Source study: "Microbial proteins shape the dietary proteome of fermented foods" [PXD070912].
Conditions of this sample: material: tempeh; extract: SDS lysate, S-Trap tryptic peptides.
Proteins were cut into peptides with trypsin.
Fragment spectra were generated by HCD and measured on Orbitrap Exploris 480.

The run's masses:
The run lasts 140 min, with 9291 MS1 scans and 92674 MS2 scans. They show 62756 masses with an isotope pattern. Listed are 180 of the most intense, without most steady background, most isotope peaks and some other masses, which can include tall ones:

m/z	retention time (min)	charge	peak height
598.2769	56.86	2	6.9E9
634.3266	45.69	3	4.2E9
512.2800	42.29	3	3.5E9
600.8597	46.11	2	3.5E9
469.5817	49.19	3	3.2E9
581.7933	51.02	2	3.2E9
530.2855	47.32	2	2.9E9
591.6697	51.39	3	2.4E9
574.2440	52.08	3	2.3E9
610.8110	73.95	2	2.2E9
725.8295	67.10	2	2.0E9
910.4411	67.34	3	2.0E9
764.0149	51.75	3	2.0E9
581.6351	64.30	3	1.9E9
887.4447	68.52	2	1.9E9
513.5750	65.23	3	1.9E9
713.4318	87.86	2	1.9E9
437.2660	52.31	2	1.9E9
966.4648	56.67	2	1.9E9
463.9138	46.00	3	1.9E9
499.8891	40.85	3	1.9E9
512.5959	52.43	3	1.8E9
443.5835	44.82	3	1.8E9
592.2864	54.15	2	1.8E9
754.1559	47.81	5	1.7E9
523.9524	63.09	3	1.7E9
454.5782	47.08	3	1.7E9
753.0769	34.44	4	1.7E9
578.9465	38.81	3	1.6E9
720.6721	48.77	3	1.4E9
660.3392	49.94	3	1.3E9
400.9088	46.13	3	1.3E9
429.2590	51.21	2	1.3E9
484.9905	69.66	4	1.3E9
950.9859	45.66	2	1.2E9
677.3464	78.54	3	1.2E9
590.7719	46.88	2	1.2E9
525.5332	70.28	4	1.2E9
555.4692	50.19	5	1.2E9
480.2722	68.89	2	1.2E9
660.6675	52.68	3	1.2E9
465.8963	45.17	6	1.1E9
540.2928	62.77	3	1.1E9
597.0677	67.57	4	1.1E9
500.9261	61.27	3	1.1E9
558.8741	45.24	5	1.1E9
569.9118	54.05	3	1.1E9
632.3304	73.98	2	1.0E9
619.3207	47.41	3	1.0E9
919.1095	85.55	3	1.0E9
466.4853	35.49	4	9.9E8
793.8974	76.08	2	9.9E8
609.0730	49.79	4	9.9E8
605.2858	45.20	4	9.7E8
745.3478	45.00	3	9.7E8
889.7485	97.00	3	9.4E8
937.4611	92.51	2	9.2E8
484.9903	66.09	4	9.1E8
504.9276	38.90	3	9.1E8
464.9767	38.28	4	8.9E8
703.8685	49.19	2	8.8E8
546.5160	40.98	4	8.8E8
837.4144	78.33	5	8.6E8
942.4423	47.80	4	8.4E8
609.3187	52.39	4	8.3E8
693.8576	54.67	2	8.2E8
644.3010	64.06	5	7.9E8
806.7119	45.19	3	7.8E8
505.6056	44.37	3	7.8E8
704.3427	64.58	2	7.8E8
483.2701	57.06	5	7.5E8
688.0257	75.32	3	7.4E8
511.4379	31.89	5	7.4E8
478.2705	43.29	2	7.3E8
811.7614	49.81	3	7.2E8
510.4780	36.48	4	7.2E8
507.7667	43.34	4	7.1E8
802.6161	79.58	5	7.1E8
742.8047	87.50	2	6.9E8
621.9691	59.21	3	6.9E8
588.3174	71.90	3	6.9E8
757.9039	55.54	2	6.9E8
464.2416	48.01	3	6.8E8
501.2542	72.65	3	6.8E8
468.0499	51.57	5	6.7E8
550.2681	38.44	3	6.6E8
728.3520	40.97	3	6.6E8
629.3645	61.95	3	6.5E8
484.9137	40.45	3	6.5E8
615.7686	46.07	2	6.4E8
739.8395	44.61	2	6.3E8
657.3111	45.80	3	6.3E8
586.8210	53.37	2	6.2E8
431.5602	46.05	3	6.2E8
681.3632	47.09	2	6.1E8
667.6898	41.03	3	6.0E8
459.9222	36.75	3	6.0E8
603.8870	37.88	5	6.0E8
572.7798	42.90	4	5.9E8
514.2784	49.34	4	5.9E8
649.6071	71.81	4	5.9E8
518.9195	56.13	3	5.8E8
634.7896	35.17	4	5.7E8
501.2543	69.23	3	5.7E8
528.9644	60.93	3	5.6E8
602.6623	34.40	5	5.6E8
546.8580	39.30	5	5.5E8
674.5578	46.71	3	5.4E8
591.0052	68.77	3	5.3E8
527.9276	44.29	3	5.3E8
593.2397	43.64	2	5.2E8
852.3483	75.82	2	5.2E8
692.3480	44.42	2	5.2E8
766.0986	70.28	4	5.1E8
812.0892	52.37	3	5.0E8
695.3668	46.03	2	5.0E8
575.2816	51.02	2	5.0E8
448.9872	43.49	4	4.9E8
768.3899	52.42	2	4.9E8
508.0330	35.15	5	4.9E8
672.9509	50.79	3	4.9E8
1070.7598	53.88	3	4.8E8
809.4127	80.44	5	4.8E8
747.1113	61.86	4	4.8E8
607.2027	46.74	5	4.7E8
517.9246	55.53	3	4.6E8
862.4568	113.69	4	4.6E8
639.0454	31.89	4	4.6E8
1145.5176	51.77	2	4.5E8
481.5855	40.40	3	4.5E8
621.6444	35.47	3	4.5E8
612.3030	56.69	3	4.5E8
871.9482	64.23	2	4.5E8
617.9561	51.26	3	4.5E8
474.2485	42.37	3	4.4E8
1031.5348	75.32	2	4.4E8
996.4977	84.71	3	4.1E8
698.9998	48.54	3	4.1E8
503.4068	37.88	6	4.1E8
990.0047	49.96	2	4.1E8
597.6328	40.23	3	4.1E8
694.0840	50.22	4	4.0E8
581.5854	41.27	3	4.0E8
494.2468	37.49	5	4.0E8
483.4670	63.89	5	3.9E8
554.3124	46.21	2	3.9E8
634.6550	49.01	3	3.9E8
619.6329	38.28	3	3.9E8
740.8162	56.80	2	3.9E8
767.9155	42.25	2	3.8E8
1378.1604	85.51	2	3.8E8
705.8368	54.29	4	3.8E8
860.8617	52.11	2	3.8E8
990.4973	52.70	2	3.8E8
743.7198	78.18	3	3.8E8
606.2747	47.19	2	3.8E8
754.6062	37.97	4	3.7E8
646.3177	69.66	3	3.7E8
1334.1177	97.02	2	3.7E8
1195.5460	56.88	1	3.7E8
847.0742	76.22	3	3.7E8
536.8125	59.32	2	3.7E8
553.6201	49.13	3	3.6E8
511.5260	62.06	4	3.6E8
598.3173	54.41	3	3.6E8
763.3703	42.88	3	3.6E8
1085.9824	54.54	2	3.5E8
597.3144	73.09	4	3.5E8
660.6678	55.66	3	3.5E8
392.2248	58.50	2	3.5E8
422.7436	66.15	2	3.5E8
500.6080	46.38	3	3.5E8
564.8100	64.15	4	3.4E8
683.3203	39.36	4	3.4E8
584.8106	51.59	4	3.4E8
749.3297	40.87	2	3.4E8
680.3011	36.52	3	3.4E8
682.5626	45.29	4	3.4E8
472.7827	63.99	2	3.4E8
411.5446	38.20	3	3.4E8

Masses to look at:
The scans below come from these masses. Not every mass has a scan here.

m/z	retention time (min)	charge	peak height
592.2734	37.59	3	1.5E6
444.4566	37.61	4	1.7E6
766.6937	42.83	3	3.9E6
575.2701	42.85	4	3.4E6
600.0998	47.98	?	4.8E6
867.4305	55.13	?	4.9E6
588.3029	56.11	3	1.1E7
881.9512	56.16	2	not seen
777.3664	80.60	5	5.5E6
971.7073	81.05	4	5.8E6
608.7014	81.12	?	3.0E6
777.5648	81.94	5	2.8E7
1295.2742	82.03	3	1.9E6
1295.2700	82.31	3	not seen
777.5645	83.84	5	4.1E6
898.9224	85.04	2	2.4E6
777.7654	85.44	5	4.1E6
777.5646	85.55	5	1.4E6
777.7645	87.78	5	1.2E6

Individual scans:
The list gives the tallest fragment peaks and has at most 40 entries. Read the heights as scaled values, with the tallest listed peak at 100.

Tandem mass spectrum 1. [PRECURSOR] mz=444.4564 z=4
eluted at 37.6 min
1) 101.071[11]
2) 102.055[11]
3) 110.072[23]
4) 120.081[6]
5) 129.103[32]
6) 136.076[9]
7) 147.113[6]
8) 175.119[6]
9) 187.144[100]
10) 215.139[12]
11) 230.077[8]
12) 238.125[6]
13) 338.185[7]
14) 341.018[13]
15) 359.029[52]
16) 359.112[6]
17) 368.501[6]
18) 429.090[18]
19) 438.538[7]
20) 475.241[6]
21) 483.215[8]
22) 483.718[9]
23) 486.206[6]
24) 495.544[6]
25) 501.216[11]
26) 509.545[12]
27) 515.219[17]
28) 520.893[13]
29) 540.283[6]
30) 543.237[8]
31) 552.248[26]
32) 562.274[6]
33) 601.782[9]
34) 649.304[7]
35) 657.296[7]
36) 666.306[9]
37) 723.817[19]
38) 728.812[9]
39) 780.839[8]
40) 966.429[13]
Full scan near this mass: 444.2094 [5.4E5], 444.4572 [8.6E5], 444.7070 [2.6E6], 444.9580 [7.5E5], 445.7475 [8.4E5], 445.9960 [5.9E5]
Assignment: TLNDEVHSETSSHYR
Estimated confidence: confident, 99%
Fragment assignments: imm E 102.055, imm H 110.072, imm Y 136.076, y1 175.119, a2 187.144, b2 215.139, internal ND 230.077, y3++ 238.125, y2 338.185, y9+++ 368.501, y3 475.241, y8++ 483.718, y13+++ 520.893, y9-H2O++ 543.237, y9++ 552.248, y4 562.274, y10++ 601.782, y5 649.304, y11-H2O++ 657.296, y11++ 666.306, y12++ 723.817, y13++ 780.839, y8 966.429

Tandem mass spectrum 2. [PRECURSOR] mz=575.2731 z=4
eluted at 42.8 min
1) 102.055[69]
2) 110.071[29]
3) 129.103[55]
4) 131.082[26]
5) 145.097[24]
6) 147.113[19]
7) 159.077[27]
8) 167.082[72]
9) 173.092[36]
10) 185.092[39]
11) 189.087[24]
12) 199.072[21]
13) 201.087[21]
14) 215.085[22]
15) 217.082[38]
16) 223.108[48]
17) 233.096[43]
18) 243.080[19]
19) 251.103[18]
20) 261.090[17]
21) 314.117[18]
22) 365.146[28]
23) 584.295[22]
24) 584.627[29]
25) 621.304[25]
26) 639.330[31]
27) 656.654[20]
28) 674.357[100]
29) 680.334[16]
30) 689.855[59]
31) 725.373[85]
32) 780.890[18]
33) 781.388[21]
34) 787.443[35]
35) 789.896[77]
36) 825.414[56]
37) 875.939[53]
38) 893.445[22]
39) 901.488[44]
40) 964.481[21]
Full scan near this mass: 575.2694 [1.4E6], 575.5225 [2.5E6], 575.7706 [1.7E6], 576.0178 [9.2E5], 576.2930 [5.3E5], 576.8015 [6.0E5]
Assignment: EMASETAEATANKAGEMKEATK
Estimated confidence: fairly confident, 90%
Fragment assignments: a1 102.055, y1-H2O 129.103, internal AS-CO 131.082, internal TA-CO 145.097, y1 147.113, internal AS 159.077, internal TA 173.092, internal SE-CO 189.087, internal SE-H2O 199.072, internal AE 201.087, internal SE 217.082, a2 233.096, b2-H2O 243.080, b2 261.090, b3-H2O 314.117, y17+++ 584.295, y17+++ iso1 584.627, y12++ 639.330, y13++ 689.855, y14++ 725.373, y15-H2O++ 780.890, y15-NH3++ 781.388, y15++ 789.896, y16++ 825.414, y17++ 875.939, y8 893.445, y9 964.481

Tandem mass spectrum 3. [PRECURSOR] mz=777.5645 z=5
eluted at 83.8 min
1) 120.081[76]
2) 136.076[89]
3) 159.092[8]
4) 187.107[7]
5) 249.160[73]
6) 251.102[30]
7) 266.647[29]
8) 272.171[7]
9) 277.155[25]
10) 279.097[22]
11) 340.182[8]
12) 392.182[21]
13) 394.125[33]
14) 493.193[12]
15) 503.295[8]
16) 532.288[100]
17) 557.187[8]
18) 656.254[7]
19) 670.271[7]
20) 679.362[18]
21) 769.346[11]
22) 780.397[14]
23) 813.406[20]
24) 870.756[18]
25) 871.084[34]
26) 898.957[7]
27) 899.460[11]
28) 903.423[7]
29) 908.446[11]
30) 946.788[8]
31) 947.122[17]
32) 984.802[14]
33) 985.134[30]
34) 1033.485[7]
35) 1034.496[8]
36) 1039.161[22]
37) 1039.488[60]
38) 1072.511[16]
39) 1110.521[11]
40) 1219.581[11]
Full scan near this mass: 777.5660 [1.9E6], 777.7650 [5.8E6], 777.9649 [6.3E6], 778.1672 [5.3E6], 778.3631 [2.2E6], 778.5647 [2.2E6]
Assignment: IYDYDVYNDLGDPDKGENHARPVLGGN[+0.9840]DTFPYPR
Estimated confidence: doubtful, 15%
Competing matches: IYDYDVYNDLGDPDKGEN[+0.9840]HARPVLGGNDTFPYPR [doubtful, 10%]; IYDYDVYN[+0.9840]DLGDPDKGENHARPVLGGNDTFPYPR [doubtful, 10%]
Fragment assignments (first sequence): imm F 120.081, imm Y 136.076, a2 249.160, internal YD-CO 251.102, y4++ 266.647, y2 272.171, b2 277.155, internal YD 279.097, y5++ 340.182, b3 392.182, internal DYD 394.125, internal DYDV 493.193, y4 532.288, internal YDYD 557.187, b5 670.271, y5 679.362, b6 769.346, y6 780.397, y22+++ 813.406, y24+++ 870.756, y24+++ iso1 871.084, y16++ 899.460, y25+++ 908.446, y26+++ 946.788, y26+++ iso1 947.122, y27+++ 984.802, y27+++ iso1 985.134, y28+++ 1039.161, y28+++ iso1 1039.488, y30+++ 1110.521, y22++ 1219.581

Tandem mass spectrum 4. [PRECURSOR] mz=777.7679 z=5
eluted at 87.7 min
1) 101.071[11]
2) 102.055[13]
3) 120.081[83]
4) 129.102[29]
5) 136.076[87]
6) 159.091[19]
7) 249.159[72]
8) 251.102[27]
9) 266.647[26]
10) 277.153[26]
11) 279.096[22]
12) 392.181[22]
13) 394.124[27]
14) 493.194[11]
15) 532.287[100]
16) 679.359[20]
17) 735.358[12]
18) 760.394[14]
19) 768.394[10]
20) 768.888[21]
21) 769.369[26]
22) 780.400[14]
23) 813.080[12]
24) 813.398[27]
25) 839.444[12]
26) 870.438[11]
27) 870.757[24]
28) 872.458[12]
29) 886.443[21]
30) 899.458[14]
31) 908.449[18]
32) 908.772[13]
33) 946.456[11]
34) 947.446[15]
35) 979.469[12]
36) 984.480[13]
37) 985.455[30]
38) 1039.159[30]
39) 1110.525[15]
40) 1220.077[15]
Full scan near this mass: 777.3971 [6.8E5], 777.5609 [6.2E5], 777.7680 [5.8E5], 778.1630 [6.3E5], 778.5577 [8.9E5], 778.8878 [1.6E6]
Assignment: IYDYDVYNDLGDPDKGENHARPVLGGN[+0.9840]DTFPYPR picked at isotope +1
Estimated confidence: tentative, 55%
Competing matches: IYDYDVYNDLGDPDKGEN[+0.9840]HARPVLGGN[+0.9840]DTFPYPR [doubtful, 15%]; IYDYDVYNDLGDPDKGEN[+0.9840]HARPVLGGNDTFPYPR picked at isotope +1 [doubtful, 10%]
Fragment assignments (first sequence): imm E 102.055, imm F 120.081, imm Y 136.076, a2 249.159, internal YD-CO 251.102, y4++ 266.647, b2 277.153, internal YD 279.096, b3 392.181, internal DYD 394.124, internal DYDV 493.194, y4 532.287, y5 679.359, y6 780.400, y22+++ 813.398, y24+++ 870.757, y16++ 899.458, y25+++ 908.449, y28+++ 1039.159, y30+++ 1110.525

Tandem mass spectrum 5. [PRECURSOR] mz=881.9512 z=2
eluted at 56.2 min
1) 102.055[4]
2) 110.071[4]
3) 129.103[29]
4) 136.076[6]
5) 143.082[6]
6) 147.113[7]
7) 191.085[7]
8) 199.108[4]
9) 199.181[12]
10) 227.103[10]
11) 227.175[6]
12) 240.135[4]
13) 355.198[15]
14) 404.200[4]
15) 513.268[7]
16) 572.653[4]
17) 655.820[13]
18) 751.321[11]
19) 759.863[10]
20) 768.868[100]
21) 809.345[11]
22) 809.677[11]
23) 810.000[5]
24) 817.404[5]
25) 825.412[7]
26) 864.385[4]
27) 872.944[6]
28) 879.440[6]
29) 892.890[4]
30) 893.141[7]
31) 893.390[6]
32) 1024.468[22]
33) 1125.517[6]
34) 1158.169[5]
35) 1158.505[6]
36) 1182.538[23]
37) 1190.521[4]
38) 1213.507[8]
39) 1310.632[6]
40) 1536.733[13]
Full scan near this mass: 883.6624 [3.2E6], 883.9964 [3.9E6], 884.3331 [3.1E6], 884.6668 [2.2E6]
Assignment: LLPEKGTPEYEEMVK
Estimated confidence: confident, 99%
Fragment assignments: imm E 102.055, y1-H2O 129.103, imm Y 136.076, y1 147.113, internal TP 199.108, a2 199.181, internal PE 227.103, b2 227.175, internal PEK 355.198, internal PEKGT 513.268, y11++ 655.820, y13-H2O++ 759.863, y13++ 768.868, y14++ 825.412, precursor-H2O++ 872.944, y8 1024.468, y9 1125.517, y10 1182.538, y11 1310.632, y13 1536.733

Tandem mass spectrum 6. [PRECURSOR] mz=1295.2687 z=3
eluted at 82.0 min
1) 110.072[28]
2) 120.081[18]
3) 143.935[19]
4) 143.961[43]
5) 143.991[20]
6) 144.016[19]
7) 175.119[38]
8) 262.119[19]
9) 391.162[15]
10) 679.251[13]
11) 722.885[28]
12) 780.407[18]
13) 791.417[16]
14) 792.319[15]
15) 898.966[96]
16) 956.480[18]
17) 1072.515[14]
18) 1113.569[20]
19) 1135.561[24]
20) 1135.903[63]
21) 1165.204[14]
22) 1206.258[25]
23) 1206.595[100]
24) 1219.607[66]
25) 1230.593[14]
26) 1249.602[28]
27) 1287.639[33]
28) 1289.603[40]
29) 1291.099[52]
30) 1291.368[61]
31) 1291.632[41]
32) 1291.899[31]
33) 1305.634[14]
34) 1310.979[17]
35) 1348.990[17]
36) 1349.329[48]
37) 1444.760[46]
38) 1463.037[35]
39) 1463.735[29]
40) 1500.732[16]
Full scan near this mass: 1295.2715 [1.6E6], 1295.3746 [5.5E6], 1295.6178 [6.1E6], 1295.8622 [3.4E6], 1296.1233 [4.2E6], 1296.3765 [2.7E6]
Assignment: IYDYDVYNDLGDPDKGEN[+0.9840]HARPVLGGNDTFPYPR
Estimated confidence: tentative, 60%
Fragment assignments: imm H 110.072, imm F 120.081, y1 175.119, y6 780.407, y16++ 898.966, y17++ 956.480, y20++ 1113.569, y22++ 1219.607, precursor-NH3+++ 1289.603, y24++ 1305.634

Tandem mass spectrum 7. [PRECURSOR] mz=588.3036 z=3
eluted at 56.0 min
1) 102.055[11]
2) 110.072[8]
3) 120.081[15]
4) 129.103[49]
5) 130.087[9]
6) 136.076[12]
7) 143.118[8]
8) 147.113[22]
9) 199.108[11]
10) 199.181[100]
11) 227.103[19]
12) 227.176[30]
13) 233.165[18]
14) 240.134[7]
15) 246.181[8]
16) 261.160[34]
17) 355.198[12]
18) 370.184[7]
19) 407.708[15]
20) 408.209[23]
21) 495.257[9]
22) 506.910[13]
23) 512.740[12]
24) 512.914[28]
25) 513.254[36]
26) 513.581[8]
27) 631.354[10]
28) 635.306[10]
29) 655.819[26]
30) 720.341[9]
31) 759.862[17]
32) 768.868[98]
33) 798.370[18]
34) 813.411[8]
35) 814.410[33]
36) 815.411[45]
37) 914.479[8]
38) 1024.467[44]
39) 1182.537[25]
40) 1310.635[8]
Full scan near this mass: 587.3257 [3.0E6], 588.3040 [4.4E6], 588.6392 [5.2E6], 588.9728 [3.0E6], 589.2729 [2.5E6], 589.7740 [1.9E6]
The same neutral mass as scan 5, at another charge and at about the same time. The peaks in common include scan 5's b2, y1, y8, y10, y11, y11++ and y13++.
Assignment: LLPEKGTPEYEEMVK
Estimated confidence: confident, 99%
Fragment assignments: imm E 102.055, y1-H2O 129.103, y1-NH3 130.087, imm Y 136.076, y1 147.113, internal TP 199.108, a2 199.181, internal PE 227.103, b2 227.176, y2 246.181, internal PEK 355.198, y8++ 512.740, y13+++ 512.914, y5 635.306, y11++ 655.819, y12++ 720.341, y13-H2O++ 759.862, y13++ 768.868, y6 798.370, y8 1024.467, y10 1182.537, y11 1310.635

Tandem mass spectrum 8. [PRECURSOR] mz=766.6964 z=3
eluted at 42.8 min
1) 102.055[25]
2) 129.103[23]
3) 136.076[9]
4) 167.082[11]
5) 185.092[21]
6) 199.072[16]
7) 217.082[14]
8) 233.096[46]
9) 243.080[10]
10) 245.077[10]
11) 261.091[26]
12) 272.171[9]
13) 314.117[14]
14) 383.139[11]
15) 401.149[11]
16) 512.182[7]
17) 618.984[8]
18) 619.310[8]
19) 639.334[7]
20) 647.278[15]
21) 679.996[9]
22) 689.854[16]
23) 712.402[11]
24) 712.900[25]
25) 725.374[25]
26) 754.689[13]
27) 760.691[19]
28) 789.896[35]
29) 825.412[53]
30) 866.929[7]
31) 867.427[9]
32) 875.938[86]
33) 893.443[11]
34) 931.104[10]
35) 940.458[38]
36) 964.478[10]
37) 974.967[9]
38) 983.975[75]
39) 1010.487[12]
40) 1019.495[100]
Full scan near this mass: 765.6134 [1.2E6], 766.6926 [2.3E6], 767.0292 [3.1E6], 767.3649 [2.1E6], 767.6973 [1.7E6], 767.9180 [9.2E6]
Same neutral mass as scan 2, at another charge and at about the same time. Shared peaks include scan 2's y8, y9, y12++, y13++, y14++, y15++, y16++ and y17++.
Assignment: EMASETAEATANKAGEMKEATK
Estimated confidence: confident, 99%
Fragment assignments: a1 102.055, y1-H2O 129.103, internal SE-H2O 199.072, internal SE 217.082, a2 233.096, b2-H2O 243.080, b2 261.091, b3-H2O 314.117, b4-H2O 401.149, y12++ 639.334, y20+++ 679.996, y13++ 689.854, y14++ 725.374, precursor-H2O+++ 760.691, y15++ 789.896, y16++ 825.412, y17-H2O++ 866.929, y17-NH3++ 867.427, y17++ 875.938, y8 893.443, y18++ 940.458, y9 964.478, y19-H2O++ 974.967, y19++ 983.975, y20-H2O++ 1010.487, y20++ 1019.495

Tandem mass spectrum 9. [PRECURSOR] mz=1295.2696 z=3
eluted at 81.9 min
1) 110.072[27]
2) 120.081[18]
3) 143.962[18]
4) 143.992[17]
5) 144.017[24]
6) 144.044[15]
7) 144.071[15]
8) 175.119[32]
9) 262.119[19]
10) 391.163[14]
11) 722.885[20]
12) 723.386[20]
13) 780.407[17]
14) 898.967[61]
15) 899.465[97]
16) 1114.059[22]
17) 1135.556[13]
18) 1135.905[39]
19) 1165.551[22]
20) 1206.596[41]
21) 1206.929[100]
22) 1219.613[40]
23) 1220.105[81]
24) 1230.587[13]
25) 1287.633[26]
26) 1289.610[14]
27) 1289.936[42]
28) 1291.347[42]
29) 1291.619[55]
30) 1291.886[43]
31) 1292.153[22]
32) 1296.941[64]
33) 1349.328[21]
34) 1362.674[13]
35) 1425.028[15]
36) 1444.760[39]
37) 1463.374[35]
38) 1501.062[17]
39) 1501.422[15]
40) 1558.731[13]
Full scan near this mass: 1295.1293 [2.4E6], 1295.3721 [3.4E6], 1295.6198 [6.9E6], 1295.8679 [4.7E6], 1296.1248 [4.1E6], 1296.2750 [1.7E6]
Assignment: IYDYDVYNDLGDPDKGEN[+0.9840]HARPVLGGNDTFPYPR
Estimated confidence: tentative, 45%
Competing matches: IYDYDVYNDLGDPDKGENHARPVLGGN[+0.9840]DTFPYPR [doubtful, 5%]
Fragment assignments (first sequence): imm H 110.072, imm F 120.081, y1 175.119, y6 780.407, y16++ 898.967, y16++ iso1 899.465, y22++ 1219.613, y22++ iso1 1220.105, precursor-NH3+++ 1289.610, precursor-NH3+++ iso1 1289.936

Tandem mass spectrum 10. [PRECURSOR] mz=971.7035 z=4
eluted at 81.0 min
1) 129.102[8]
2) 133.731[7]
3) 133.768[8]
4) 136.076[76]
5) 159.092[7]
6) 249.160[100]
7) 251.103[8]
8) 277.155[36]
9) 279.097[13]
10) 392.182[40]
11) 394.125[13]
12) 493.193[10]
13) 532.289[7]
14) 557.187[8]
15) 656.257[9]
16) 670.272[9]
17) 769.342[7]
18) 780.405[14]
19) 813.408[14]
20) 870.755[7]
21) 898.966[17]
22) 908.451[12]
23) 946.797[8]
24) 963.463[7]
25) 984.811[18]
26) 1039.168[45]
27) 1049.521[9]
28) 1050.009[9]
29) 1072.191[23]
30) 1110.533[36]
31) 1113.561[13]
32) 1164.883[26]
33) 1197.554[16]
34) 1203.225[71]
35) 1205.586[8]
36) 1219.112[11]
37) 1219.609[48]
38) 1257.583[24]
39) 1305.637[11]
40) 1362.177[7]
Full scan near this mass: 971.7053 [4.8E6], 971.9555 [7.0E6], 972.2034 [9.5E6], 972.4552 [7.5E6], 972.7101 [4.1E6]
Assignment: IYDYDVYNDLGDPDKGEN[+0.9840]HARPVLGGNDTFPYPR
Estimated confidence: leaning, 80%
Fragment assignments: imm Y 136.076, a2 249.160, internal YD-CO 251.103, b2 277.155, internal YD 279.097, b3 392.182, internal DYD 394.125, internal DYDV 493.193, y4 532.289, b5 670.272, b6 769.342, y6 780.405, y22+++ 813.408, y24+++ 870.755, y16++ 898.966, y25+++ 908.451, y26+++ 946.797, y27+++ 984.811, y28+++ 1039.168, y19++ 1049.521, y29+++ 1072.191, y30+++ 1110.533, y20++ 1113.561, y31+++ 1164.883, y32+++ 1203.225, y22++ 1219.609, y33+++ 1257.583, y24++ 1305.637, y25++ 1362.177

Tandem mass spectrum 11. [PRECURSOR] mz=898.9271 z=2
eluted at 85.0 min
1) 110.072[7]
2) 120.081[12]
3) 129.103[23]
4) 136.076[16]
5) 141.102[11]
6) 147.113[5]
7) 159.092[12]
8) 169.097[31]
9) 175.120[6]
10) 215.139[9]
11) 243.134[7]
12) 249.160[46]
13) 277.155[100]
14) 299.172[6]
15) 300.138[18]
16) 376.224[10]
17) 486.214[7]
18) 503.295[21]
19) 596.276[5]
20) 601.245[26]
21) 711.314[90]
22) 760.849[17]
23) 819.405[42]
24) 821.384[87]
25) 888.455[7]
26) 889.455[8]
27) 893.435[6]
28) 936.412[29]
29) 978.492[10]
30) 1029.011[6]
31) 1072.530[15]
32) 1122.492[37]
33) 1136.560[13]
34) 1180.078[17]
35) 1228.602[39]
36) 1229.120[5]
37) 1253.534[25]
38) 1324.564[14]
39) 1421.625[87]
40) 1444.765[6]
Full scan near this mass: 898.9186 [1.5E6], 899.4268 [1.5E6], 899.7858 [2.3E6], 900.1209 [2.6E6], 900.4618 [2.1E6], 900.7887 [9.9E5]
Assignment: YLVPAMWDPQTSTC[+57.0215]K
Estimated confidence: confident, 99%
Fragment assignments: y1-H2O 129.103, imm Y 136.076, internal PA-CO 141.102, y1 147.113, imm W 159.092, internal PA 169.097, a2 249.160, b2 277.155, internal PAM 300.138, b3 376.224, y5 596.276, internal PAMWD 601.245, y12++ 711.314, y13++ 760.849, y7 821.384, y8 936.412, y9 1122.492, y10 1253.534, y11 1324.564, y12 1421.625

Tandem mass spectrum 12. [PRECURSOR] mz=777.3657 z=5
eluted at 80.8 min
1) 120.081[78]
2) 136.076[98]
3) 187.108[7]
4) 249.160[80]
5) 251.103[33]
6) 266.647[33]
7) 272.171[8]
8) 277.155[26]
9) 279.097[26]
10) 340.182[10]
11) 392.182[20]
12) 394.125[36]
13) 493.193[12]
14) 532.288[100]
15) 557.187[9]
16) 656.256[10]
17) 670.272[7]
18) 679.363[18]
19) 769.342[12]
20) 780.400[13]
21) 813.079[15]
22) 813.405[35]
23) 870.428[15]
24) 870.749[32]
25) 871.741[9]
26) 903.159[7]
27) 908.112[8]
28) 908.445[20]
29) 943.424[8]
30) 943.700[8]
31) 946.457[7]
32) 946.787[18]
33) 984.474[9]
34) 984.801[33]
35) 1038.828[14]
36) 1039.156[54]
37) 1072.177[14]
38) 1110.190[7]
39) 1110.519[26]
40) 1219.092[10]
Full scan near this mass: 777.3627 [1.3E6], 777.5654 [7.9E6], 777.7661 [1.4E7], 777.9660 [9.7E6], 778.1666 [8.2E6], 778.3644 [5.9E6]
Assignment: IYDYDVYNDLGDPDKGENHARPVLGGNDTFPYPR
Estimated confidence: fairly confident, 90%
Fragment assignments: imm F 120.081, imm Y 136.076, a2 249.160, internal YD-CO 251.103, y4++ 266.647, y2 272.171, b2 277.155, internal YD 279.097, y5++ 340.182, b3 392.182, internal DYD 394.125, internal DYDV 493.193, y4 532.288, internal YDYD 557.187, b5 670.272, y5 679.363, b6 769.342, y6 780.400, y22+++ 813.079, y24+++ 870.428, y25+++ 908.112, y25+++ iso1 908.445, y26+++ 946.457, y26+++ iso1 946.787, y27+++ 984.474, y28+++ 1038.828, y30+++ 1110.190, y30+++ iso1 1110.519

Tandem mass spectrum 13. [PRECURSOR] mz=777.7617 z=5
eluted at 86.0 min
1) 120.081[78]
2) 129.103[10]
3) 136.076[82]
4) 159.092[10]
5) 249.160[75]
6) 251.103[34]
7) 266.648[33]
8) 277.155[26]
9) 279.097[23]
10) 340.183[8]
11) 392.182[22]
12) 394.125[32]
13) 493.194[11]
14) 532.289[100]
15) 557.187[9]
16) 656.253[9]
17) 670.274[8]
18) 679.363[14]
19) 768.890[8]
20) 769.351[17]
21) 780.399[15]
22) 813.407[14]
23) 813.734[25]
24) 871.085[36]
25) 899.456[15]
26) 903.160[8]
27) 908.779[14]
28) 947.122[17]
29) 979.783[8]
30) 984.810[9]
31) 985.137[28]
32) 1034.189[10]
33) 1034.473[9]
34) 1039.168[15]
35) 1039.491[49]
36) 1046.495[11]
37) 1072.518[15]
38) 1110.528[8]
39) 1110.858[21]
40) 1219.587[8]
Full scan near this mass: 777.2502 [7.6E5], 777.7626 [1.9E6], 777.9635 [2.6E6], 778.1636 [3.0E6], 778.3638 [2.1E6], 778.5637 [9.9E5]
Assignment: IYDYDVYNDLGDPDKGENHARPVLGGN[+0.9840]DTFPYPR picked at isotope +1
Estimated confidence: doubtful, 35%
Competing matches: IYDYDVYN[+0.9840]DLGDPDKGENHARPVLGGN[+0.9840]DTFPYPR [doubtful, 30%]; IYDYDVYNDLGDPDKGEN[+0.9840]HARPVLGGN[+0.9840]DTFPYPR [doubtful, 10%]
Fragment assignments (first sequence): imm F 120.081, imm Y 136.076, a2 249.160, internal YD-CO 251.103, y4++ 266.648, b2 277.155, internal YD 279.097, y5++ 340.183, b3 392.182, internal DYD 394.125, internal DYDV 493.194, y4 532.289, internal YDYD 557.187, b5 670.274, y5 679.363, b6 769.351, y6 780.399, y22+++ 813.407, y22+++ iso1 813.734, y16++ 899.456, y27+++ 984.810, y27+++ iso1 985.137, y28+++ 1039.168, y30+++ 1110.528, y30+++ iso1 1110.858, y22++ 1219.587

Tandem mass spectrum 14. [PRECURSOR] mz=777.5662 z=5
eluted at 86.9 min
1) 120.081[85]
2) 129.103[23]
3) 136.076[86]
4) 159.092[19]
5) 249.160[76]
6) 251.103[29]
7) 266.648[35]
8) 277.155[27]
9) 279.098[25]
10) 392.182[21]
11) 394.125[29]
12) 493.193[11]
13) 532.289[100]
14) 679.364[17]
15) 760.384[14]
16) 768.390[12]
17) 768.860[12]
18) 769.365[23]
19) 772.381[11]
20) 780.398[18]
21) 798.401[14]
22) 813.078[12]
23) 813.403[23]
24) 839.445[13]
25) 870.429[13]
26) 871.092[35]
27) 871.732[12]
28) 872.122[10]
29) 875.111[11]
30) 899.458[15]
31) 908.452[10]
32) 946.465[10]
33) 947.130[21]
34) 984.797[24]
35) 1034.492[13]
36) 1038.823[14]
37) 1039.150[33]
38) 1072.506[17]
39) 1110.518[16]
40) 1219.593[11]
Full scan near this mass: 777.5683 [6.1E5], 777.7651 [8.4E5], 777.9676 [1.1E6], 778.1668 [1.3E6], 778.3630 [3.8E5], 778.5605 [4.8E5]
Assignment: IYDYDVYNDLGDPDKGENHARPVLGGN[+0.9840]DTFPYPR
Estimated confidence: doubtful, 35%
Fragment assignments: imm F 120.081, imm Y 136.076, a2 249.160, internal YD-CO 251.103, y4++ 266.648, b2 277.155, internal YD 279.098, b3 392.182, internal DYD 394.125, internal DYDV 493.193, y4 532.289, y5 679.364, y6 780.398, y22+++ 813.403, y16++ 899.458, y25+++ 908.452, y27+++ 984.797, y28+++ 1039.150, y30+++ 1110.518, y22++ 1219.593

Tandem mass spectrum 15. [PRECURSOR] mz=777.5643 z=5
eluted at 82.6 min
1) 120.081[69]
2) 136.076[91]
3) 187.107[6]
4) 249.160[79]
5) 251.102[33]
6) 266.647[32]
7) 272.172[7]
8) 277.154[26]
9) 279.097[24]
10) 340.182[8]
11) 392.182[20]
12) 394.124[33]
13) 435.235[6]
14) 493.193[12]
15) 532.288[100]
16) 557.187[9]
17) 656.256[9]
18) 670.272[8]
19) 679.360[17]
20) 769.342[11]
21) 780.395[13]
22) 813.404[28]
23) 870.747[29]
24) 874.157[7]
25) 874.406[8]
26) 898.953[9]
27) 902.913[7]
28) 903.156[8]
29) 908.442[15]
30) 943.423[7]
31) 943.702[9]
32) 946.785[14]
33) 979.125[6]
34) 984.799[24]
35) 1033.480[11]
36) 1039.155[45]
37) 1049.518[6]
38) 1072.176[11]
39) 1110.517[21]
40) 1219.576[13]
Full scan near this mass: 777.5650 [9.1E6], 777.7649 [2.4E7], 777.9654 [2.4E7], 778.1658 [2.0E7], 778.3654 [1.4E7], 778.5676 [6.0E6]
Compared with scan 12, the neutral mass is about 0.99 Da heavier. Recurring here: that scan's b3, b5, b6, y2, y4, y4++, y5 and y5++. Moved by the same mass, divided by the ion's charge: that scan's y22+++ to 813.404, y24+++ to 870.747, y25+++ to 908.442, y26+++ to 946.785, y27+++ to 984.799.
Assignment: IYDYDVYNDLGDPDKGEN[+0.9840]HARPVLGGNDTFPYPR
Estimated confidence: leaning, 65%
Competing matches: IYDYDVYNDLGDPDKGENHARPVLGGN[+0.9840]DTFPYPR [doubtful, 10%]; IYDYDVYN[+0.9840]DLGDPDKGENHARPVLGGNDTFPYPR [doubtful, 5%]; IYDYDVYNDLGDPDKGENHARPVLGGNDTFPYPR picked at isotope +1 [doubtful, 5%]
Fragment assignments (first sequence): imm F 120.081, imm Y 136.076, a2 249.160, internal YD-CO 251.102, y4++ 266.647, y2 272.172, b2 277.154, internal YD 279.097, y5++ 340.182, b3 392.182, internal DYD 394.124, y3 435.235, internal DYDV 493.193, y4 532.288, internal YDYD 557.187, b5 670.272, y5 679.360, b6 769.342, y22+++ 813.404, y24+++ 870.747, y25+++ 908.442, y26+++ 946.785, y27+++ 984.799, y28+++ 1039.155, y19++ 1049.518, y29+++ 1072.176, y30+++ 1110.517

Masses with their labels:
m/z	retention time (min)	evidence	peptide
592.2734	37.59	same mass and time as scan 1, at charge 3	TLNDEVHSETSSHYR
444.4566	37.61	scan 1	TLNDEVHSETSSHYR
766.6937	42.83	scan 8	EMASETAEATANKAGEMKEATK
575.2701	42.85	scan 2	EMASETAEATANKAGEMKEATK
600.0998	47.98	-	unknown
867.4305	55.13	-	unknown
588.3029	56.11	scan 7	LLPEKGTPEYEEMVK
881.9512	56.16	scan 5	LLPEKGTPEYEEMVK
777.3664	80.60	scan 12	IYDYDVYNDLGDPDKGENHARPVLGGNDTFPYPR
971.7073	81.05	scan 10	IYDYDVYNDLGDPDKGEN[+0.9840]HARPVLGGNDTFPYPR (uncertain)
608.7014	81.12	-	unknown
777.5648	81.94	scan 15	IYDYDVYNDLGDPDKGEN[+0.9840]HARPVLGGNDTFPYPR (modification uncertain)
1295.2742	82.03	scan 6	IYDYDVYNDLGDPDKGEN[+0.9840]HARPVLGGNDTFPYPR (uncertain)
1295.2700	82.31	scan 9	IYDYDVYNDLGDPDKGEN[+0.9840]HARPVLGGNDTFPYPR (only a guess)
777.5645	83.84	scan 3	IYDYDVYNDLGDPDKGENHARPVLGGN[+0.9840]DTFPYPR (only a guess)
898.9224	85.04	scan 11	YLVPAMWDPQTSTC[+57.0215]K
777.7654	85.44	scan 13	IYDYDVYNDLGDPDKGENHARPVLGGN[+0.9840]DTFPYPR picked at isotope +1 (only a guess)
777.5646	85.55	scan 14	IYDYDVYNDLGDPDKGENHARPVLGGN[+0.9840]DTFPYPR (only a guess)
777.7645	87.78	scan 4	IYDYDVYNDLGDPDKGENHARPVLGGN[+0.9840]DTFPYPR picked at isotope +1 (uncertain)